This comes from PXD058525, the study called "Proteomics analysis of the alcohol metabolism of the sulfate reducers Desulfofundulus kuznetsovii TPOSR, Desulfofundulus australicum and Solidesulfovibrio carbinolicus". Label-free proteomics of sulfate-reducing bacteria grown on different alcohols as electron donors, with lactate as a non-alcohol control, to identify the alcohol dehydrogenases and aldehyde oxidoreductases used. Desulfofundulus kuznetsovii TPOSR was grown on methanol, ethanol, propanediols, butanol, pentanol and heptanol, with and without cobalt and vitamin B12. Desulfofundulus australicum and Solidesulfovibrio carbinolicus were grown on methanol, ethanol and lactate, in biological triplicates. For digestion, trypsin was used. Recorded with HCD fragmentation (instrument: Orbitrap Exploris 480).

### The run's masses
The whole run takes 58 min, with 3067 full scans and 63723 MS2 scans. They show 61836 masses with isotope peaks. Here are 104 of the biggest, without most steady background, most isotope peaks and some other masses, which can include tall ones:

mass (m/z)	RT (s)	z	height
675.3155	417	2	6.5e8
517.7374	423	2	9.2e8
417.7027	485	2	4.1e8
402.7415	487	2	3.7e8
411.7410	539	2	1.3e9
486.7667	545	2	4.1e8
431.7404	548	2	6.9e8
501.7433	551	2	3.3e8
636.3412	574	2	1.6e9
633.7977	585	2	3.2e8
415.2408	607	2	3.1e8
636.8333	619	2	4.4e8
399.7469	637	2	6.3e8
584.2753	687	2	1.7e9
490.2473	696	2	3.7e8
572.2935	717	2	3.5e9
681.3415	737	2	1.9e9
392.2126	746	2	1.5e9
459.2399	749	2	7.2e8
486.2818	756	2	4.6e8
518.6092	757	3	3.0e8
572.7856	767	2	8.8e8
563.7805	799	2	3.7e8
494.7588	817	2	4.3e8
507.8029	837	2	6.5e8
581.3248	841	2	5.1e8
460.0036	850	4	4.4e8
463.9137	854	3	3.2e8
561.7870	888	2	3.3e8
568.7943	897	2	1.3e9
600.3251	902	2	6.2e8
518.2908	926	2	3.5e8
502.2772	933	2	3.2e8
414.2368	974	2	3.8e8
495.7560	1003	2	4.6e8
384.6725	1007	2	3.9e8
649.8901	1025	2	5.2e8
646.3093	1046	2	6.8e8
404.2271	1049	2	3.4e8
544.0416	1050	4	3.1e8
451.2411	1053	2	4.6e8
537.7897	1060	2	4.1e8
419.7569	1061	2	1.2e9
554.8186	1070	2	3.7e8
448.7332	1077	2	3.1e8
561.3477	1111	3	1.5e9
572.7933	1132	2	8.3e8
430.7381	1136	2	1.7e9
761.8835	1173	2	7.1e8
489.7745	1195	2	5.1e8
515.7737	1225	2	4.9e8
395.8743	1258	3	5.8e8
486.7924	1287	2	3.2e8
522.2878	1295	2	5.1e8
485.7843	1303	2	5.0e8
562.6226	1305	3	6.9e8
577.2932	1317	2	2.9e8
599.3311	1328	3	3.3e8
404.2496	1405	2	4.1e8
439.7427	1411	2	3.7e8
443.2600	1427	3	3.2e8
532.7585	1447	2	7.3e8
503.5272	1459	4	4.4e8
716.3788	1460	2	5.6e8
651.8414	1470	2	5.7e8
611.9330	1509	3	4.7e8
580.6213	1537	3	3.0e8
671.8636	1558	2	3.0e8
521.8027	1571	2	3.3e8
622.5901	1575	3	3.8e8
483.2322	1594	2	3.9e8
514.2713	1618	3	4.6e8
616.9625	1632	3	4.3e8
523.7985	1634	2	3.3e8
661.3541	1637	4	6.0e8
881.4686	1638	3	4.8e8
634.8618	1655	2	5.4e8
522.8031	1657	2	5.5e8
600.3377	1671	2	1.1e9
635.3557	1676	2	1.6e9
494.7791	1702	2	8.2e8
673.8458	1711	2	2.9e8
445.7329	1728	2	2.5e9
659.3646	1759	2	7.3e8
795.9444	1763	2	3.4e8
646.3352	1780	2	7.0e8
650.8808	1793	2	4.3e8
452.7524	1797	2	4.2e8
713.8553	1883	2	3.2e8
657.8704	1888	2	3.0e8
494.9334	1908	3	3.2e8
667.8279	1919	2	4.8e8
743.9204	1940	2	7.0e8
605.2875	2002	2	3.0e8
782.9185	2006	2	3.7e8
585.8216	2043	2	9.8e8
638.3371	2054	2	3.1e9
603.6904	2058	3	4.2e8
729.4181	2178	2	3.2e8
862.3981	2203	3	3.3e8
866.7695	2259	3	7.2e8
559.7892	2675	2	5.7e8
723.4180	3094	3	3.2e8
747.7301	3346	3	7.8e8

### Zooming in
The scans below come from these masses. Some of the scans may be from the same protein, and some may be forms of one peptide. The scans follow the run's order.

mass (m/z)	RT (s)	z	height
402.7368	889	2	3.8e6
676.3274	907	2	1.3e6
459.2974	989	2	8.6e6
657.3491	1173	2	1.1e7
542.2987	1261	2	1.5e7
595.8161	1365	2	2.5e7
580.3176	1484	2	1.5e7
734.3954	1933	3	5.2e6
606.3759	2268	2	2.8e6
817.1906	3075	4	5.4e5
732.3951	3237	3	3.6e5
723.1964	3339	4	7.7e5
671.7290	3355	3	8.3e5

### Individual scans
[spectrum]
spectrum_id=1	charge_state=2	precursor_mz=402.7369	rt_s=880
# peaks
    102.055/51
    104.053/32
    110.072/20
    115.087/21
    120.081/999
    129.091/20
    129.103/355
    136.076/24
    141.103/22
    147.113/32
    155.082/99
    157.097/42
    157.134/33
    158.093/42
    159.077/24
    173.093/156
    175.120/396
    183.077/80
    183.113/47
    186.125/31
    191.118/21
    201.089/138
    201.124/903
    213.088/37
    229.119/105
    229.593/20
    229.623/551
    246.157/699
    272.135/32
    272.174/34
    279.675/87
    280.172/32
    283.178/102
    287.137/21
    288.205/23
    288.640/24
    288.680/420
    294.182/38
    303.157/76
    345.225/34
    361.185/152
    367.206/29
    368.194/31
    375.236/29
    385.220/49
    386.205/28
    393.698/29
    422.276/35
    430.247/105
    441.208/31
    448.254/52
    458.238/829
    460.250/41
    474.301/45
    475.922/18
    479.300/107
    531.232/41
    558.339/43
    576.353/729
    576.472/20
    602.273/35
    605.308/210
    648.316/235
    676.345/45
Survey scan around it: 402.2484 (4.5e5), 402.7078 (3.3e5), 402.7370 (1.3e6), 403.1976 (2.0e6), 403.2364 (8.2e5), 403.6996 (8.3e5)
Hits: {"DLPGKFK": "85%"}
Protein: Sulfite reductase, assimilatory-type (C3Y92_10065, A0A4V0YQU8, Solidesulfovibrio carbinolicus)
Assignments: 120.081 Imm-F | 129.103 y1-H2O+ | 147.113 y1+ | 201.124 a2+ | 229.119 b2+ | 283.178 PGK internal | 288.680 y5++ | 294.182 y2+ | 345.225 y6++ | 422.276 y3+ | 430.247 PGKF internal | 479.300 y4+ | 576.353 y5+
Another precursor seems to contribute: EAFPDAR, charge 2, m/z 403.20; its peaks: 175.120 y1+ | 201.089 b2+ | 246.157 y2+ | 361.185 y3+ | 458.238 y4+ | 605.308 y5+ | 676.345 y6+

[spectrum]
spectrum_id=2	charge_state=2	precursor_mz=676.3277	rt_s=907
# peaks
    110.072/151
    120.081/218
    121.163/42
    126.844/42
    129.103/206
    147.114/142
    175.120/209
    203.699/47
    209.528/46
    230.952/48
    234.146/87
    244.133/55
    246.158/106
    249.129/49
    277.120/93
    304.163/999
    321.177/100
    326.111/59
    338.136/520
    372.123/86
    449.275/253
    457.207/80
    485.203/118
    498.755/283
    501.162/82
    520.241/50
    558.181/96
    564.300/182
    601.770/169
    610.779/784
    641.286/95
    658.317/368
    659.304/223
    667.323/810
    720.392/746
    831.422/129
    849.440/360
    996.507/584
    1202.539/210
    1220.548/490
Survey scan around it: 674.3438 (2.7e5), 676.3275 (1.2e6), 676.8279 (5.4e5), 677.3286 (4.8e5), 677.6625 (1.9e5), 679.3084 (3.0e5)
Hits: no peptide assigned

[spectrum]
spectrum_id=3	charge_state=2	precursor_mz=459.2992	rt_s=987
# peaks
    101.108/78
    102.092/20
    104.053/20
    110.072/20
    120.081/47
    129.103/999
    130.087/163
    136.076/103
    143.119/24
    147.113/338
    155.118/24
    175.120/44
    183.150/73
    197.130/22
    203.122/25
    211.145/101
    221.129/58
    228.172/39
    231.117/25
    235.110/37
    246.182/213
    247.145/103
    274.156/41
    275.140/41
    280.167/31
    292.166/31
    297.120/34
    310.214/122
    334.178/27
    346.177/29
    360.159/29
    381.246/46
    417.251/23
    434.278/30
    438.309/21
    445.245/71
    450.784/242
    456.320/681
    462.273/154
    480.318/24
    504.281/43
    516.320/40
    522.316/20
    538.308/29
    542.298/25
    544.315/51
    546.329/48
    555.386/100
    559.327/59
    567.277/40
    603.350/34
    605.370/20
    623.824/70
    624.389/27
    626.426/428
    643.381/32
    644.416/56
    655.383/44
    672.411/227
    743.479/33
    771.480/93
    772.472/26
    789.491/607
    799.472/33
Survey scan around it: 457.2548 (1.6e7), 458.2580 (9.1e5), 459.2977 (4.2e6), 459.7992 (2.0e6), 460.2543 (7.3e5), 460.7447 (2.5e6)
Hits: {"KYAVPIVK": "99%"}
Protein: Sulfite reductase, assimilatory-type (C3Y92_10065, A0A4V0YQU8, Solidesulfovibrio carbinolicus)
Assignments: 101.108 a1+ | 129.103 y1-H2O+ | 130.087 y1-NH3+ | 136.076 Imm-Y | 147.113 y1+ | 183.150 PI-CO internal | 197.130 VP internal | 211.145 PI internal | 228.172 y2-H2O+ | 235.110 YA internal | 246.182 y2+ | 274.156 b2-H2O+ | 275.140 b2-NH3+ | 280.167 b5++ | 292.166 b2+ | 310.214 VPI internal | 334.178 YAV internal | 346.177 b3-NH3+ | 434.278 a4+ | 438.309 y4-H2O+ | 445.245 b4-NH3+ | 450.784 p-NH3++ | 456.320 y4+ | 462.273 b4+ | 542.298 b5-NH3+ | 555.386 y5+ | 559.327 b5+ | 626.426 y6+ | 644.416 a6+ | 655.383 b6-NH3+ | 672.411 b6+ | 771.480 b7+ | 789.491 y7+

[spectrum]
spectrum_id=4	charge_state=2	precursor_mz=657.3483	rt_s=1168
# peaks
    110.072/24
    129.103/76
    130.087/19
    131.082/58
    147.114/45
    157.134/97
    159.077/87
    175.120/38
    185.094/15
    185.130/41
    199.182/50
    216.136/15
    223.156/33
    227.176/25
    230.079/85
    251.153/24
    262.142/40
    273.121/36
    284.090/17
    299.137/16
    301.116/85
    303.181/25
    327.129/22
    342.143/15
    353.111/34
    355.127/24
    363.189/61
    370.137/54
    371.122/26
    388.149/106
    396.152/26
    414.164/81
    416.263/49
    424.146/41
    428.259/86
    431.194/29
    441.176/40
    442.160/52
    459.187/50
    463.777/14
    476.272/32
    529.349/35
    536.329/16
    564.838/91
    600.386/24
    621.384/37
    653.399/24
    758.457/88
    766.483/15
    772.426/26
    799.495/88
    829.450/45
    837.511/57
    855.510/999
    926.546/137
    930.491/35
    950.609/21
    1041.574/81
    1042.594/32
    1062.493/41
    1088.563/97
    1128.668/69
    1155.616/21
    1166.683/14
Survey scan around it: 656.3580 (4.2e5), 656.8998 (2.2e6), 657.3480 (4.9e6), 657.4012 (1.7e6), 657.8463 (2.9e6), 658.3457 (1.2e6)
Hits: {"SANDAPTGAILQR": "99%"}
Protein: Sulfite reductase, assimilatory-type (C3Y92_10065, A0A4V0YQU8, Solidesulfovibrio carbinolicus)
Assignments: 131.082 a2+ | 157.134 AI-CO internal | 159.077 b2+ | 175.120 y1+ | 185.130 AI internal | 199.182 IL-CO internal | 227.176 IL internal | 230.079 ND internal | 273.121 b3+ | 301.116 AND internal | 303.181 y2+ | 370.137 b4-H2O+ | 371.122 b4-NH3+ | 388.149 b4+ | 416.263 y3+ | 428.259 y8++ | 431.194 a5+ | 441.176 b5-H2O+ | 442.160 b5-NH3+ | 459.187 b5+ | 463.777 y9++ | 529.349 y4+ | 600.386 y5+ | 758.457 y7+ | 855.510 y8+ | 926.546 y9+ | 1041.574 y10+ | 1155.616 y11+

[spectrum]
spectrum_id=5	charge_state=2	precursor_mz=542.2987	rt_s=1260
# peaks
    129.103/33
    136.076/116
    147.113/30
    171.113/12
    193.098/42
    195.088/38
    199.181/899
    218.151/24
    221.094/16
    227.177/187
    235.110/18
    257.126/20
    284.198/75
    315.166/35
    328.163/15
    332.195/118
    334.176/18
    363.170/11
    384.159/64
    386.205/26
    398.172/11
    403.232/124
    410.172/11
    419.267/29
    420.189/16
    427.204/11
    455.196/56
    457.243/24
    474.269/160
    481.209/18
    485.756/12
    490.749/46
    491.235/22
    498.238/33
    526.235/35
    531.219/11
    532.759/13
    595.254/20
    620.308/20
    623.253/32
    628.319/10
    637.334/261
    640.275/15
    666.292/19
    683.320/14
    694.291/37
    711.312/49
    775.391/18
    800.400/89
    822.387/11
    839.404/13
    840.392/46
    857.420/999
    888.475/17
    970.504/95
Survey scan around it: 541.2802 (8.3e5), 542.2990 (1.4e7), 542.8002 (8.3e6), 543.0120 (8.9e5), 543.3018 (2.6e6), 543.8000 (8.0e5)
Hits: {"LIGYYAANAK": "99%"}
Protein: Sulfite reductase, assimilatory-type (C3Y92_10065, A0A4V0YQU8, Solidesulfovibrio carbinolicus)
Assignments: 129.103 y1-H2O+ | 136.076 Imm-Y | 147.113 y1+ | 171.113 IG internal | 193.098 GY-CO internal | 199.181 a2+ | 218.151 y2+ | 221.094 GY internal | 227.177 b2+ | 235.110 YA internal | 257.126 AAN internal | 284.198 b3+ | 315.166 y3-NH3+ | 328.163 AANA internal | 332.195 y3+ | 334.176 IGY internal | 384.159 GYY internal | 386.205 y4-NH3+ | 398.172 YYA internal | 403.232 y4+ | 420.189 YAAN internal | 455.196 GYYA internal | 457.243 y5-NH3+ | 474.269 y5+ | 485.756 y9++ | 620.308 y6-NH3+ | 637.334 y6+ | 800.400 y7+ | 840.392 y8-NH3+ | 857.420 y8+ | 970.504 y9+

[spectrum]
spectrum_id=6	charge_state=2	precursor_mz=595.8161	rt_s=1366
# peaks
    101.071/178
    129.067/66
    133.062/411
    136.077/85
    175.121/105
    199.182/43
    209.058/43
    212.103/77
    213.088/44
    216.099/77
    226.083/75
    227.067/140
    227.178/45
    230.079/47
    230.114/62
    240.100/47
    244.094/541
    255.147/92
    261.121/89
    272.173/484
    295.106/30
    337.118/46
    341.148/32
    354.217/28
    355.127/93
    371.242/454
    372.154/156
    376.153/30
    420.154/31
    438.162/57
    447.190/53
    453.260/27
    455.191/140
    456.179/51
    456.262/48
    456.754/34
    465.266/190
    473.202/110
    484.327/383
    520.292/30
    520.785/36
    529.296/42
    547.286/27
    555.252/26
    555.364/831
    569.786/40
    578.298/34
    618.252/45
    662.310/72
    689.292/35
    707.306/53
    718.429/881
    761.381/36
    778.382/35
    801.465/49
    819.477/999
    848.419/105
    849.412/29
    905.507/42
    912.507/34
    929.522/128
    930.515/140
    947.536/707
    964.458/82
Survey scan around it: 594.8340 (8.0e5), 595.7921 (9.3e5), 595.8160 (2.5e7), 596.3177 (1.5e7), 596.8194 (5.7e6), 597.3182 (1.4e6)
Hits: {"DQQTYAIVPR": "99%"}
Protein: Sulfite reductase, assimilatory-type (C3Y92_10065, A0A4V0YQU8, Solidesulfovibrio carbinolicus)
Assignments: 101.071 Imm-Q | 136.077 Imm-Y | 175.121 y1+ | 212.103 QT-H2O internal | 216.099 a2+ | 226.083 b2-H2O+ | 227.067 b2-NH3+ | 230.114 QT internal | 244.094 b2+ | 255.147 y2-NH3+ | 272.173 y2+ | 354.217 y3-NH3+ | 355.127 b3-NH3+ | 371.242 y3+ | 372.154 b3+ | 455.191 b4-H2O+ | 456.179 b4-NH3+ | 465.266 y8-H2O++ | 473.202 b4+ | 484.327 y4+ | 529.296 y9-H2O++ | 555.364 y5+ | 618.252 b5-H2O+ | 689.292 b6-H2O+ | 707.306 b6+ | 718.429 y6+ | 801.465 y7-H2O+ | 819.477 y7+ | 929.522 y8-H2O+ | 930.515 y8-NH3+ | 947.536 y8+

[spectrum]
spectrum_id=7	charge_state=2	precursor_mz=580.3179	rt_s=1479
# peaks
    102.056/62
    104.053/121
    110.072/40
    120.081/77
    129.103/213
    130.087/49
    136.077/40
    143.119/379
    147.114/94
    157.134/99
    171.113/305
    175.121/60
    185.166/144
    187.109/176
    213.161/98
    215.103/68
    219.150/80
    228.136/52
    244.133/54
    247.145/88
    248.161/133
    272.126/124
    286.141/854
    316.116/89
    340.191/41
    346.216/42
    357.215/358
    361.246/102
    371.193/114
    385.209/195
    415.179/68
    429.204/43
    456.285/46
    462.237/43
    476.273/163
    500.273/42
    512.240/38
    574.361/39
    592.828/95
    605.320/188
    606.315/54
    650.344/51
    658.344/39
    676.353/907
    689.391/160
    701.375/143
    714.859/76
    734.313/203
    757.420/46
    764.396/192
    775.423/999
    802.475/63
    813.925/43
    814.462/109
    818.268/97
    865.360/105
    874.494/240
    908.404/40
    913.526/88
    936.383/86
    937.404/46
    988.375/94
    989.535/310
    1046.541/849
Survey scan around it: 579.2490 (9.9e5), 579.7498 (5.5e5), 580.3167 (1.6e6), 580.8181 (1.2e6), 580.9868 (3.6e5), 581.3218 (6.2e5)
Hits: {"IGDVVAEDLTK": "99%"}
Protein: Sulfite reductase, assimilatory-type (C3Y92_10065, A0A4V0YQU8, Solidesulfovibrio carbinolicus)
Assignments: 102.056 Imm-E | 129.103 y1-H2O+ | 130.087 y1-NH3+ | 143.119 a2+ | 147.114 y1+ | 171.113 b2+ | 187.109 DV-CO internal | 215.103 DV internal | 248.161 y2+ | 272.126 GDV internal | 286.141 b3+ | 316.116 AED internal | 357.215 a4+ | 361.246 y3+ | 371.193 GDVV internal | 385.209 b4+ | 476.273 y4+ | 605.320 y5+ | 658.344 y6-H2O+ | 676.353 y6+ | 775.423 y7+ | 874.494 y8+ | 1046.541 y10+

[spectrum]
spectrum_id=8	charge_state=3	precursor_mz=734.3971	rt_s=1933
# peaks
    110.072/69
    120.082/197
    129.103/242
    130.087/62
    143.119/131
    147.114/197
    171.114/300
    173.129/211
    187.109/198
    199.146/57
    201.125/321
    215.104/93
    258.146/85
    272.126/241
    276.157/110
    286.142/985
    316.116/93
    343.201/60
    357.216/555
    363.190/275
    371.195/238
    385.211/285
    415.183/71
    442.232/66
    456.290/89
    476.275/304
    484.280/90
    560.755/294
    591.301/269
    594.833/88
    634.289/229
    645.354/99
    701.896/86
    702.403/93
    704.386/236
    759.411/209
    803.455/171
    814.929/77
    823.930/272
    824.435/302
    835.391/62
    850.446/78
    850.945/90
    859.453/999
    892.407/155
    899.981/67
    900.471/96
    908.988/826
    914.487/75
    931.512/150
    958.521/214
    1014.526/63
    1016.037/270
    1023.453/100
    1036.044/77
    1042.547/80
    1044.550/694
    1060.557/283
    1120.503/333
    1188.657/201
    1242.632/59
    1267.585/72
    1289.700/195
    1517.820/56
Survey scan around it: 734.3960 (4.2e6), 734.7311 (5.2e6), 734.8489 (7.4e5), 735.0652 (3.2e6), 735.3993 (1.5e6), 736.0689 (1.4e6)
Against scan 7, the neutral mass is about 1041.55 Da heavier. The peaks in common include scan 7's b2+, b3+, b4+ and y1+. Shifted by that mass: that scan's y2+ to 1289.700 (y11+ here), y4+ to 1517.820 (y13+ here).
Hits: {"IGDVVAEDLTKEQVIDLSEK": "99%"}
Protein: Sulfite reductase, assimilatory-type (C3Y92_10065, A0A4V0YQU8, Solidesulfovibrio carbinolicus)
Assignments: 129.103 y1-H2O+ | 130.087 y1-NH3+ | 143.119 a2+ | 147.114 y1+ | 171.114 b2+ | 187.109 DV-CO internal | 199.146 VV internal | 215.104 DV internal | 258.146 a3+ | 272.126 GDV internal | 276.157 y2+ | 286.142 b3+ | 316.116 AED internal | 357.216 a4+ | 363.190 y3+ | 371.195 GDVV internal | 385.211 b4+ | 415.183 VAED internal | 476.275 y4+ | 484.280 b5+ | 591.301 y5+ | 594.833 y10++ | 645.354 y11++ | 701.896 y12++ | 702.403 y12++ M+1 | 704.386 y6+ | 759.411 y13++ | 803.455 y7+ | 814.929 y14-H2O++ | 823.930 y14++ | 824.435 y14++ M+1 | 850.446 y15-H2O++ | 850.945 y15-NH3++ | 859.453 y15++ | 899.981 y16-H2O++ | 900.471 y16-NH3++ | 908.988 y16++ | 914.487 y8-NH3+ | 931.512 y8+ | 958.521 y17++ | 1016.037 y18++ | 1042.547 y9-H2O+ | 1044.550 y19++ | 1060.557 y9+ | 1188.657 y10+ | 1289.700 y11+ | 1517.820 y13+
Another precursor seems to contribute: TVFPMGPDEFAEK, charge 2, m/z 734.35; its peaks: 201.125 b2+ | 835.391 y7+ | 892.407 y8+ | 1023.453 y9+ | 1120.503 y10+

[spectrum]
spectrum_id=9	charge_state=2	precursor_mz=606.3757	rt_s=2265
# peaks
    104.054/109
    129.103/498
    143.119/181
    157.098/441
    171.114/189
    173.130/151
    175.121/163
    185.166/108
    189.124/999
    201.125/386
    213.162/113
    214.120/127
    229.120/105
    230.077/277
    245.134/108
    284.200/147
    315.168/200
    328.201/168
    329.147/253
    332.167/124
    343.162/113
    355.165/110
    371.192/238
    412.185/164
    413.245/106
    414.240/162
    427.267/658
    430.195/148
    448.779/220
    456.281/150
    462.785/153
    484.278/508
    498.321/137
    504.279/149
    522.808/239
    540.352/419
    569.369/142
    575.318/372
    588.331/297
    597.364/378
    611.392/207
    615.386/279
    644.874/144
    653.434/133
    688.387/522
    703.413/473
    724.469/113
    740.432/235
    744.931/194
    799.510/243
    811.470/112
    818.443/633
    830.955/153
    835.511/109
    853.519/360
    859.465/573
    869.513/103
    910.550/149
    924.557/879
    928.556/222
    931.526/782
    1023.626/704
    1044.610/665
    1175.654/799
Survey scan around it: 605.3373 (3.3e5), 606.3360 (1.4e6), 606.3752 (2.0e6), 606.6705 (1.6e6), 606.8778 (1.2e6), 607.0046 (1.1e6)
Hits: {"LGIEAIKQAVLG": "99%"}
Protein: Sulfite reductase, assimilatory-type (C3Y92_10065, A0A4V0YQU8, Solidesulfovibrio carbinolicus)
Assignments: 143.119 a2+ | 171.114 b2+ | 189.124 y2+ | 284.200 b3+ | 328.201 KQA internal | 371.192 GIEA internal | 413.245 b4+ | 427.267 b8++ | 456.281 a5+ | 462.785 b9++ | 484.278 b5+ | 569.369 a6+ | 597.364 b6+ | 615.386 y6+ | 799.510 y8+ | 835.511 b8-H2O+ | 853.519 b8+ | 910.550 y9-H2O+ | 924.557 b9+ | 928.556 y9+ | 1023.626 b10+
Another precursor seems to contribute: VGGDISIMLLDKASLER, charge 3, m/z 606.34; its peaks: 157.098 b2+ | 175.121 y1+ | 214.120 b3+ | 329.147 b4+ | 504.279 y4+ | 575.318 y5+ | 703.413 y6+ | 818.443 y7+ | 931.526 y8+ | 1044.610 y9+ | 1175.654 y10+

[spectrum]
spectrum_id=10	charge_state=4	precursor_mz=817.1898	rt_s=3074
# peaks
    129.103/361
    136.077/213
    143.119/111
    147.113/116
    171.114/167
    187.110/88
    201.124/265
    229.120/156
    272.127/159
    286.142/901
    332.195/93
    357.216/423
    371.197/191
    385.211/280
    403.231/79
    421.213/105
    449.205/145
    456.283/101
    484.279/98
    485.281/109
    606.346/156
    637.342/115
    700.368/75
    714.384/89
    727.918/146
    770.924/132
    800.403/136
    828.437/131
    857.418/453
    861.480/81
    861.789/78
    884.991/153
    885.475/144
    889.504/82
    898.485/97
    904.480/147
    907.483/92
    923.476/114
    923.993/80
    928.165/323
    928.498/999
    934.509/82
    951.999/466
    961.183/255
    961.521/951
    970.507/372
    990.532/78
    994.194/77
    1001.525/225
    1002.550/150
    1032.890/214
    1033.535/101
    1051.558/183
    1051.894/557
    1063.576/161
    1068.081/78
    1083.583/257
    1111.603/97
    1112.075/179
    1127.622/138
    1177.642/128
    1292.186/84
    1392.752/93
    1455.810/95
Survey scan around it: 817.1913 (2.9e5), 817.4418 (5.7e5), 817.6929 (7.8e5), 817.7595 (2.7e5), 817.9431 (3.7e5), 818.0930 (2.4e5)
Compared with scan 8, the neutral mass is about 1064.56 Da heavier. Shared peaks include that scan's b2+, b3+, b4+, b5+ and y1+. Shifted by that mass, divided by the ion's charge: that scan's y11++ to 1177.642 (y21++ here).
Hits: {"IGDVVAEDLTKEQVIDLSEKLIGYYAANAK": "99%"}
Protein: Sulfite reductase, assimilatory-type (C3Y92_10065, A0A4V0YQU8, Solidesulfovibrio carbinolicus)
Assignments: 129.103 y1-H2O+ | 136.077 Imm-Y | 143.119 a2+ | 147.113 y1+ | 171.114 b2+ | 201.124 y2-NH3+ | 229.120 y5-NH3++ | 272.127 GDV internal | 286.142 b3+ | 332.195 y3+ | 357.216 a4+ | 371.197 GDVV internal | 385.211 b4+ | 403.231 y4+ | 456.283 a5+ | 484.279 b5+ | 606.346 y11++ | 637.342 y6+ | 714.384 y13++ | 770.924 y14++ | 800.403 y7+ | 828.437 y15++ | 857.418 y8+ | 861.480 y23+++ | 884.991 y16++ | 904.480 y24+++ | 928.165 y25+++ | 928.498 y25+++ M+1 | 934.509 y17++ | 961.183 y26+++ | 970.507 y9+ | 994.194 y27+++ | 1051.558 y29+++ | 1051.894 y29+++ M+1 | 1083.583 y10+ | 1177.642 y21++

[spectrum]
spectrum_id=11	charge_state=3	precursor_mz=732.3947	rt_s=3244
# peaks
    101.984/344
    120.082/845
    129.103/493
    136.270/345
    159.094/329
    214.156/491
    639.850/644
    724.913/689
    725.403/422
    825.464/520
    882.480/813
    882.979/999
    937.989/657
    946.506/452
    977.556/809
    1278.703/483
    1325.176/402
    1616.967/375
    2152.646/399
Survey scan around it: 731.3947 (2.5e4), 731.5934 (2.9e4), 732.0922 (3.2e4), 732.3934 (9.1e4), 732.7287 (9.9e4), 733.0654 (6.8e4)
Hits: {"FGVQDSLGLGLEMEKLFVGR": "60%"}
Protein: Sulfite reductase, assimilatory-type (C3Y92_10065, A0A4V0YQU8, Solidesulfovibrio carbinolicus), if the peptide is right
Assignments: 120.082 Imm-F | 639.850 y11++ | 724.913 y13++ | 882.480 y16++ | 882.979 y16++ M+1 | 937.989 y17-NH3++ | 946.506 y17++ | 1278.703 y11+

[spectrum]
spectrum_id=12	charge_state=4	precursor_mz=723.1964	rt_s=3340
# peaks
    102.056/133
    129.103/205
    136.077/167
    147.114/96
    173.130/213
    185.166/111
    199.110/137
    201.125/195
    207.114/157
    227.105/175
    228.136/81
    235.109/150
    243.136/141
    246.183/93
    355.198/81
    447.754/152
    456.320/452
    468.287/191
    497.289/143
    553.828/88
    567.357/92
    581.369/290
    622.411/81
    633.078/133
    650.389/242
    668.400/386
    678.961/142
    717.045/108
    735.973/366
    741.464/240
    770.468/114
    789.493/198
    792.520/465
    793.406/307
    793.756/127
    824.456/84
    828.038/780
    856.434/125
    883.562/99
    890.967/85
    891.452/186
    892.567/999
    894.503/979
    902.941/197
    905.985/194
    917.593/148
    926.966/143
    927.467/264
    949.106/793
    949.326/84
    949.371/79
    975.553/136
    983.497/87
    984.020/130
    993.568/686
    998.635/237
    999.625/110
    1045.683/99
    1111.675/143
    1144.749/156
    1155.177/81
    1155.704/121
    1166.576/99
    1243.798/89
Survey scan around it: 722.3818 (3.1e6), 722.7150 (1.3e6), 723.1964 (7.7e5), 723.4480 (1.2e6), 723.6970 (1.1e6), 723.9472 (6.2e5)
Compared with scan 3, the neutral mass is about 1972.17 Da heavier. Shared peaks include scan 3's y1+, y2+, y4+ and y7+.
Hits: {"TPVGLISPEVLEALNLVVKKYAVPIVK": "90%", "PTVGLISPEVLEALNLVVKKYAVPIVK": "10%"}
Protein: Sulfite reductase, assimilatory-type (C3Y92_10065, A0A4V0YQU8, Solidesulfovibrio carbinolicus)
Assignments (first sequence): 102.056 Imm-E | 129.103 y1-H2O+ | 136.077 Imm-Y | 147.114 y1+ | 173.130 IS-CO internal | 199.110 b2+ | 201.125 IS internal | 207.114 YA-CO internal | 227.105 PE internal | 228.136 LN internal | 235.109 YA internal | 243.136 LE internal | 246.183 y2+ | 355.198 b4+ | 456.320 y4+ | 468.287 b5+ | 567.357 PVGLIS internal | 581.369 b6+ | 622.411 y11++ | 633.078 y17+++ | 650.389 b7-H2O+ | 668.400 b7+ | 678.961 y12++ | 735.973 y13++ | 741.464 y20+++ | 770.468 y21+++ | 789.493 y7+ | 792.520 y14++ | 828.038 y15++ | 883.562 y16-H2O++ | 892.567 y16++ | 894.503 b9+ | 917.593 y8+ | 949.106 y17++ | 975.553 b10-H2O+ | 993.568 b10+ | 998.635 y18++ | 1045.683 y9+ | 1111.675 y20++ | 1144.749 y10+ | 1155.177 y21++ | 1243.798 y11+

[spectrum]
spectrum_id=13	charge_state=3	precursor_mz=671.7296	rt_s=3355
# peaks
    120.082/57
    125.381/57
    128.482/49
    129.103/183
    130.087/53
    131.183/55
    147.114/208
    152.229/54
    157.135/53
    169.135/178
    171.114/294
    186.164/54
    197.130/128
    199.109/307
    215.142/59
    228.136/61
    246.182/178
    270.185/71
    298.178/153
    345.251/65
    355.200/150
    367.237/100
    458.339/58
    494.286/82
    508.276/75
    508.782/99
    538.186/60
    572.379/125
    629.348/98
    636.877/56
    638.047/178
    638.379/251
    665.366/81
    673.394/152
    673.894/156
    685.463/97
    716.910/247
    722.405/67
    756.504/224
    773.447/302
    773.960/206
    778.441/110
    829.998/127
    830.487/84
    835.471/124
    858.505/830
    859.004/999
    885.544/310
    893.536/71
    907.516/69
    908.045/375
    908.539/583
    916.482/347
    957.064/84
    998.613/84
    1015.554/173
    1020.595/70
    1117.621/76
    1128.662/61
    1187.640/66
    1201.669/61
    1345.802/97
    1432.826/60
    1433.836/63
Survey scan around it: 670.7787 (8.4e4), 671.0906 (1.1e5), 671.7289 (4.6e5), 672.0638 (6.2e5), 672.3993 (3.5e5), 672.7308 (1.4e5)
Against scan 12, this peptide measures about 876.59 Da lighter. Shared peaks include that scan's b2+, b4+, y1+ and y2+. Shifted by that mass, divided by the ion's charge: that scan's y20++ to 673.394 (y12++ here).
Hits: {"TPVGLISPEVLEALNLVVK plus a sodium ion in place of a proton (+21.982 Da), site not determined": "90%"}
Protein: Sulfite reductase, assimilatory-type (C3Y92_10065, A0A4V0YQU8, Solidesulfovibrio carbinolicus)
Assignments: 129.103 y1-H2O+ | 130.087 y1-NH3+ | 147.114 y1+ | 169.135 PV-CO internal | 171.114 a2+ | 197.130 PV internal | 199.109 b2+ | 228.136 LN internal | 246.182 y2+ | 270.185 a3+ | 298.178 b3+ | 345.251 y3+ | 355.200 b4+ | 367.237 PVGL internal | 458.339 y4+ | 572.379 y5+ | 638.047 y18+++ | 638.379 y18+++ M+1 | 673.394 y12++ | 673.894 y12++ M+1 | 685.463 y6+ | 716.910 y13++ | 756.504 y7+ | 773.447 y14++ | 829.998 y15++ | 858.505 y16++ | 859.004 y16++ M+1 | 885.544 y8+ | 908.045 y17++ | 908.539 y17++ M+1 | 916.482 b9+ | 1015.554 b10+ | 1345.802 y12+ | 1432.826 y13+ | 1433.836 y13+ M+1

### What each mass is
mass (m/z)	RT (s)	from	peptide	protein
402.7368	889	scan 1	DLPGKFK	Sulfite reductase, assimilatory-type (A0A4V0YQU8)
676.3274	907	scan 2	unknown	-
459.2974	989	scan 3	KYAVPIVK	Sulfite reductase, assimilatory-type (A0A4V0YQU8)
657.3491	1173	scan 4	SANDAPTGAILQR	Sulfite reductase, assimilatory-type (A0A4V0YQU8)
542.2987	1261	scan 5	LIGYYAANAK	Sulfite reductase, assimilatory-type (A0A4V0YQU8)
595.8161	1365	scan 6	DQQTYAIVPR	Sulfite reductase, assimilatory-type (A0A4V0YQU8)
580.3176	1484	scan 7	IGDVVAEDLTK	Sulfite reductase, assimilatory-type (A0A4V0YQU8)
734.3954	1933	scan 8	IGDVVAEDLTKEQVIDLSEK	Sulfite reductase, assimilatory-type (A0A4V0YQU8)
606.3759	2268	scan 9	LGIEAIKQAVLG	Sulfite reductase, assimilatory-type (A0A4V0YQU8)
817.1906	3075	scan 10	IGDVVAEDLTKEQVIDLSEKLIGYYAANAK	Sulfite reductase, assimilatory-type (A0A4V0YQU8)
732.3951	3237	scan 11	FGVQDSLGLGLEMEKLFVGR (uncertain)	Sulfite reductase, assimilatory-type (A0A4V0YQU8), if the peptide is right
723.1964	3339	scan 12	TPVGLISPEVLEALNLVVKKYAVPIVK	Sulfite reductase, assimilatory-type (A0A4V0YQU8)
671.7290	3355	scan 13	TPVGLISPEVLEALNLVVK with a sodium ion in place of a proton (+21.982 Da) (unlocalised)	Sulfite reductase, assimilatory-type (A0A4V0YQU8)

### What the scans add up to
- Scans 1, 3, 4, 5, 6, 7, 8, 9, 10, 12 and 13: 11 peptides of Sulfite reductase, assimilatory-type (C3Y92_10065, A0A4V0YQU8, Solidesulfovibrio carbinolicus). These scans cover residues 2-51, 121-127, 168-197 and 209-220 of its 220 residues. Scan 11 may belong here too.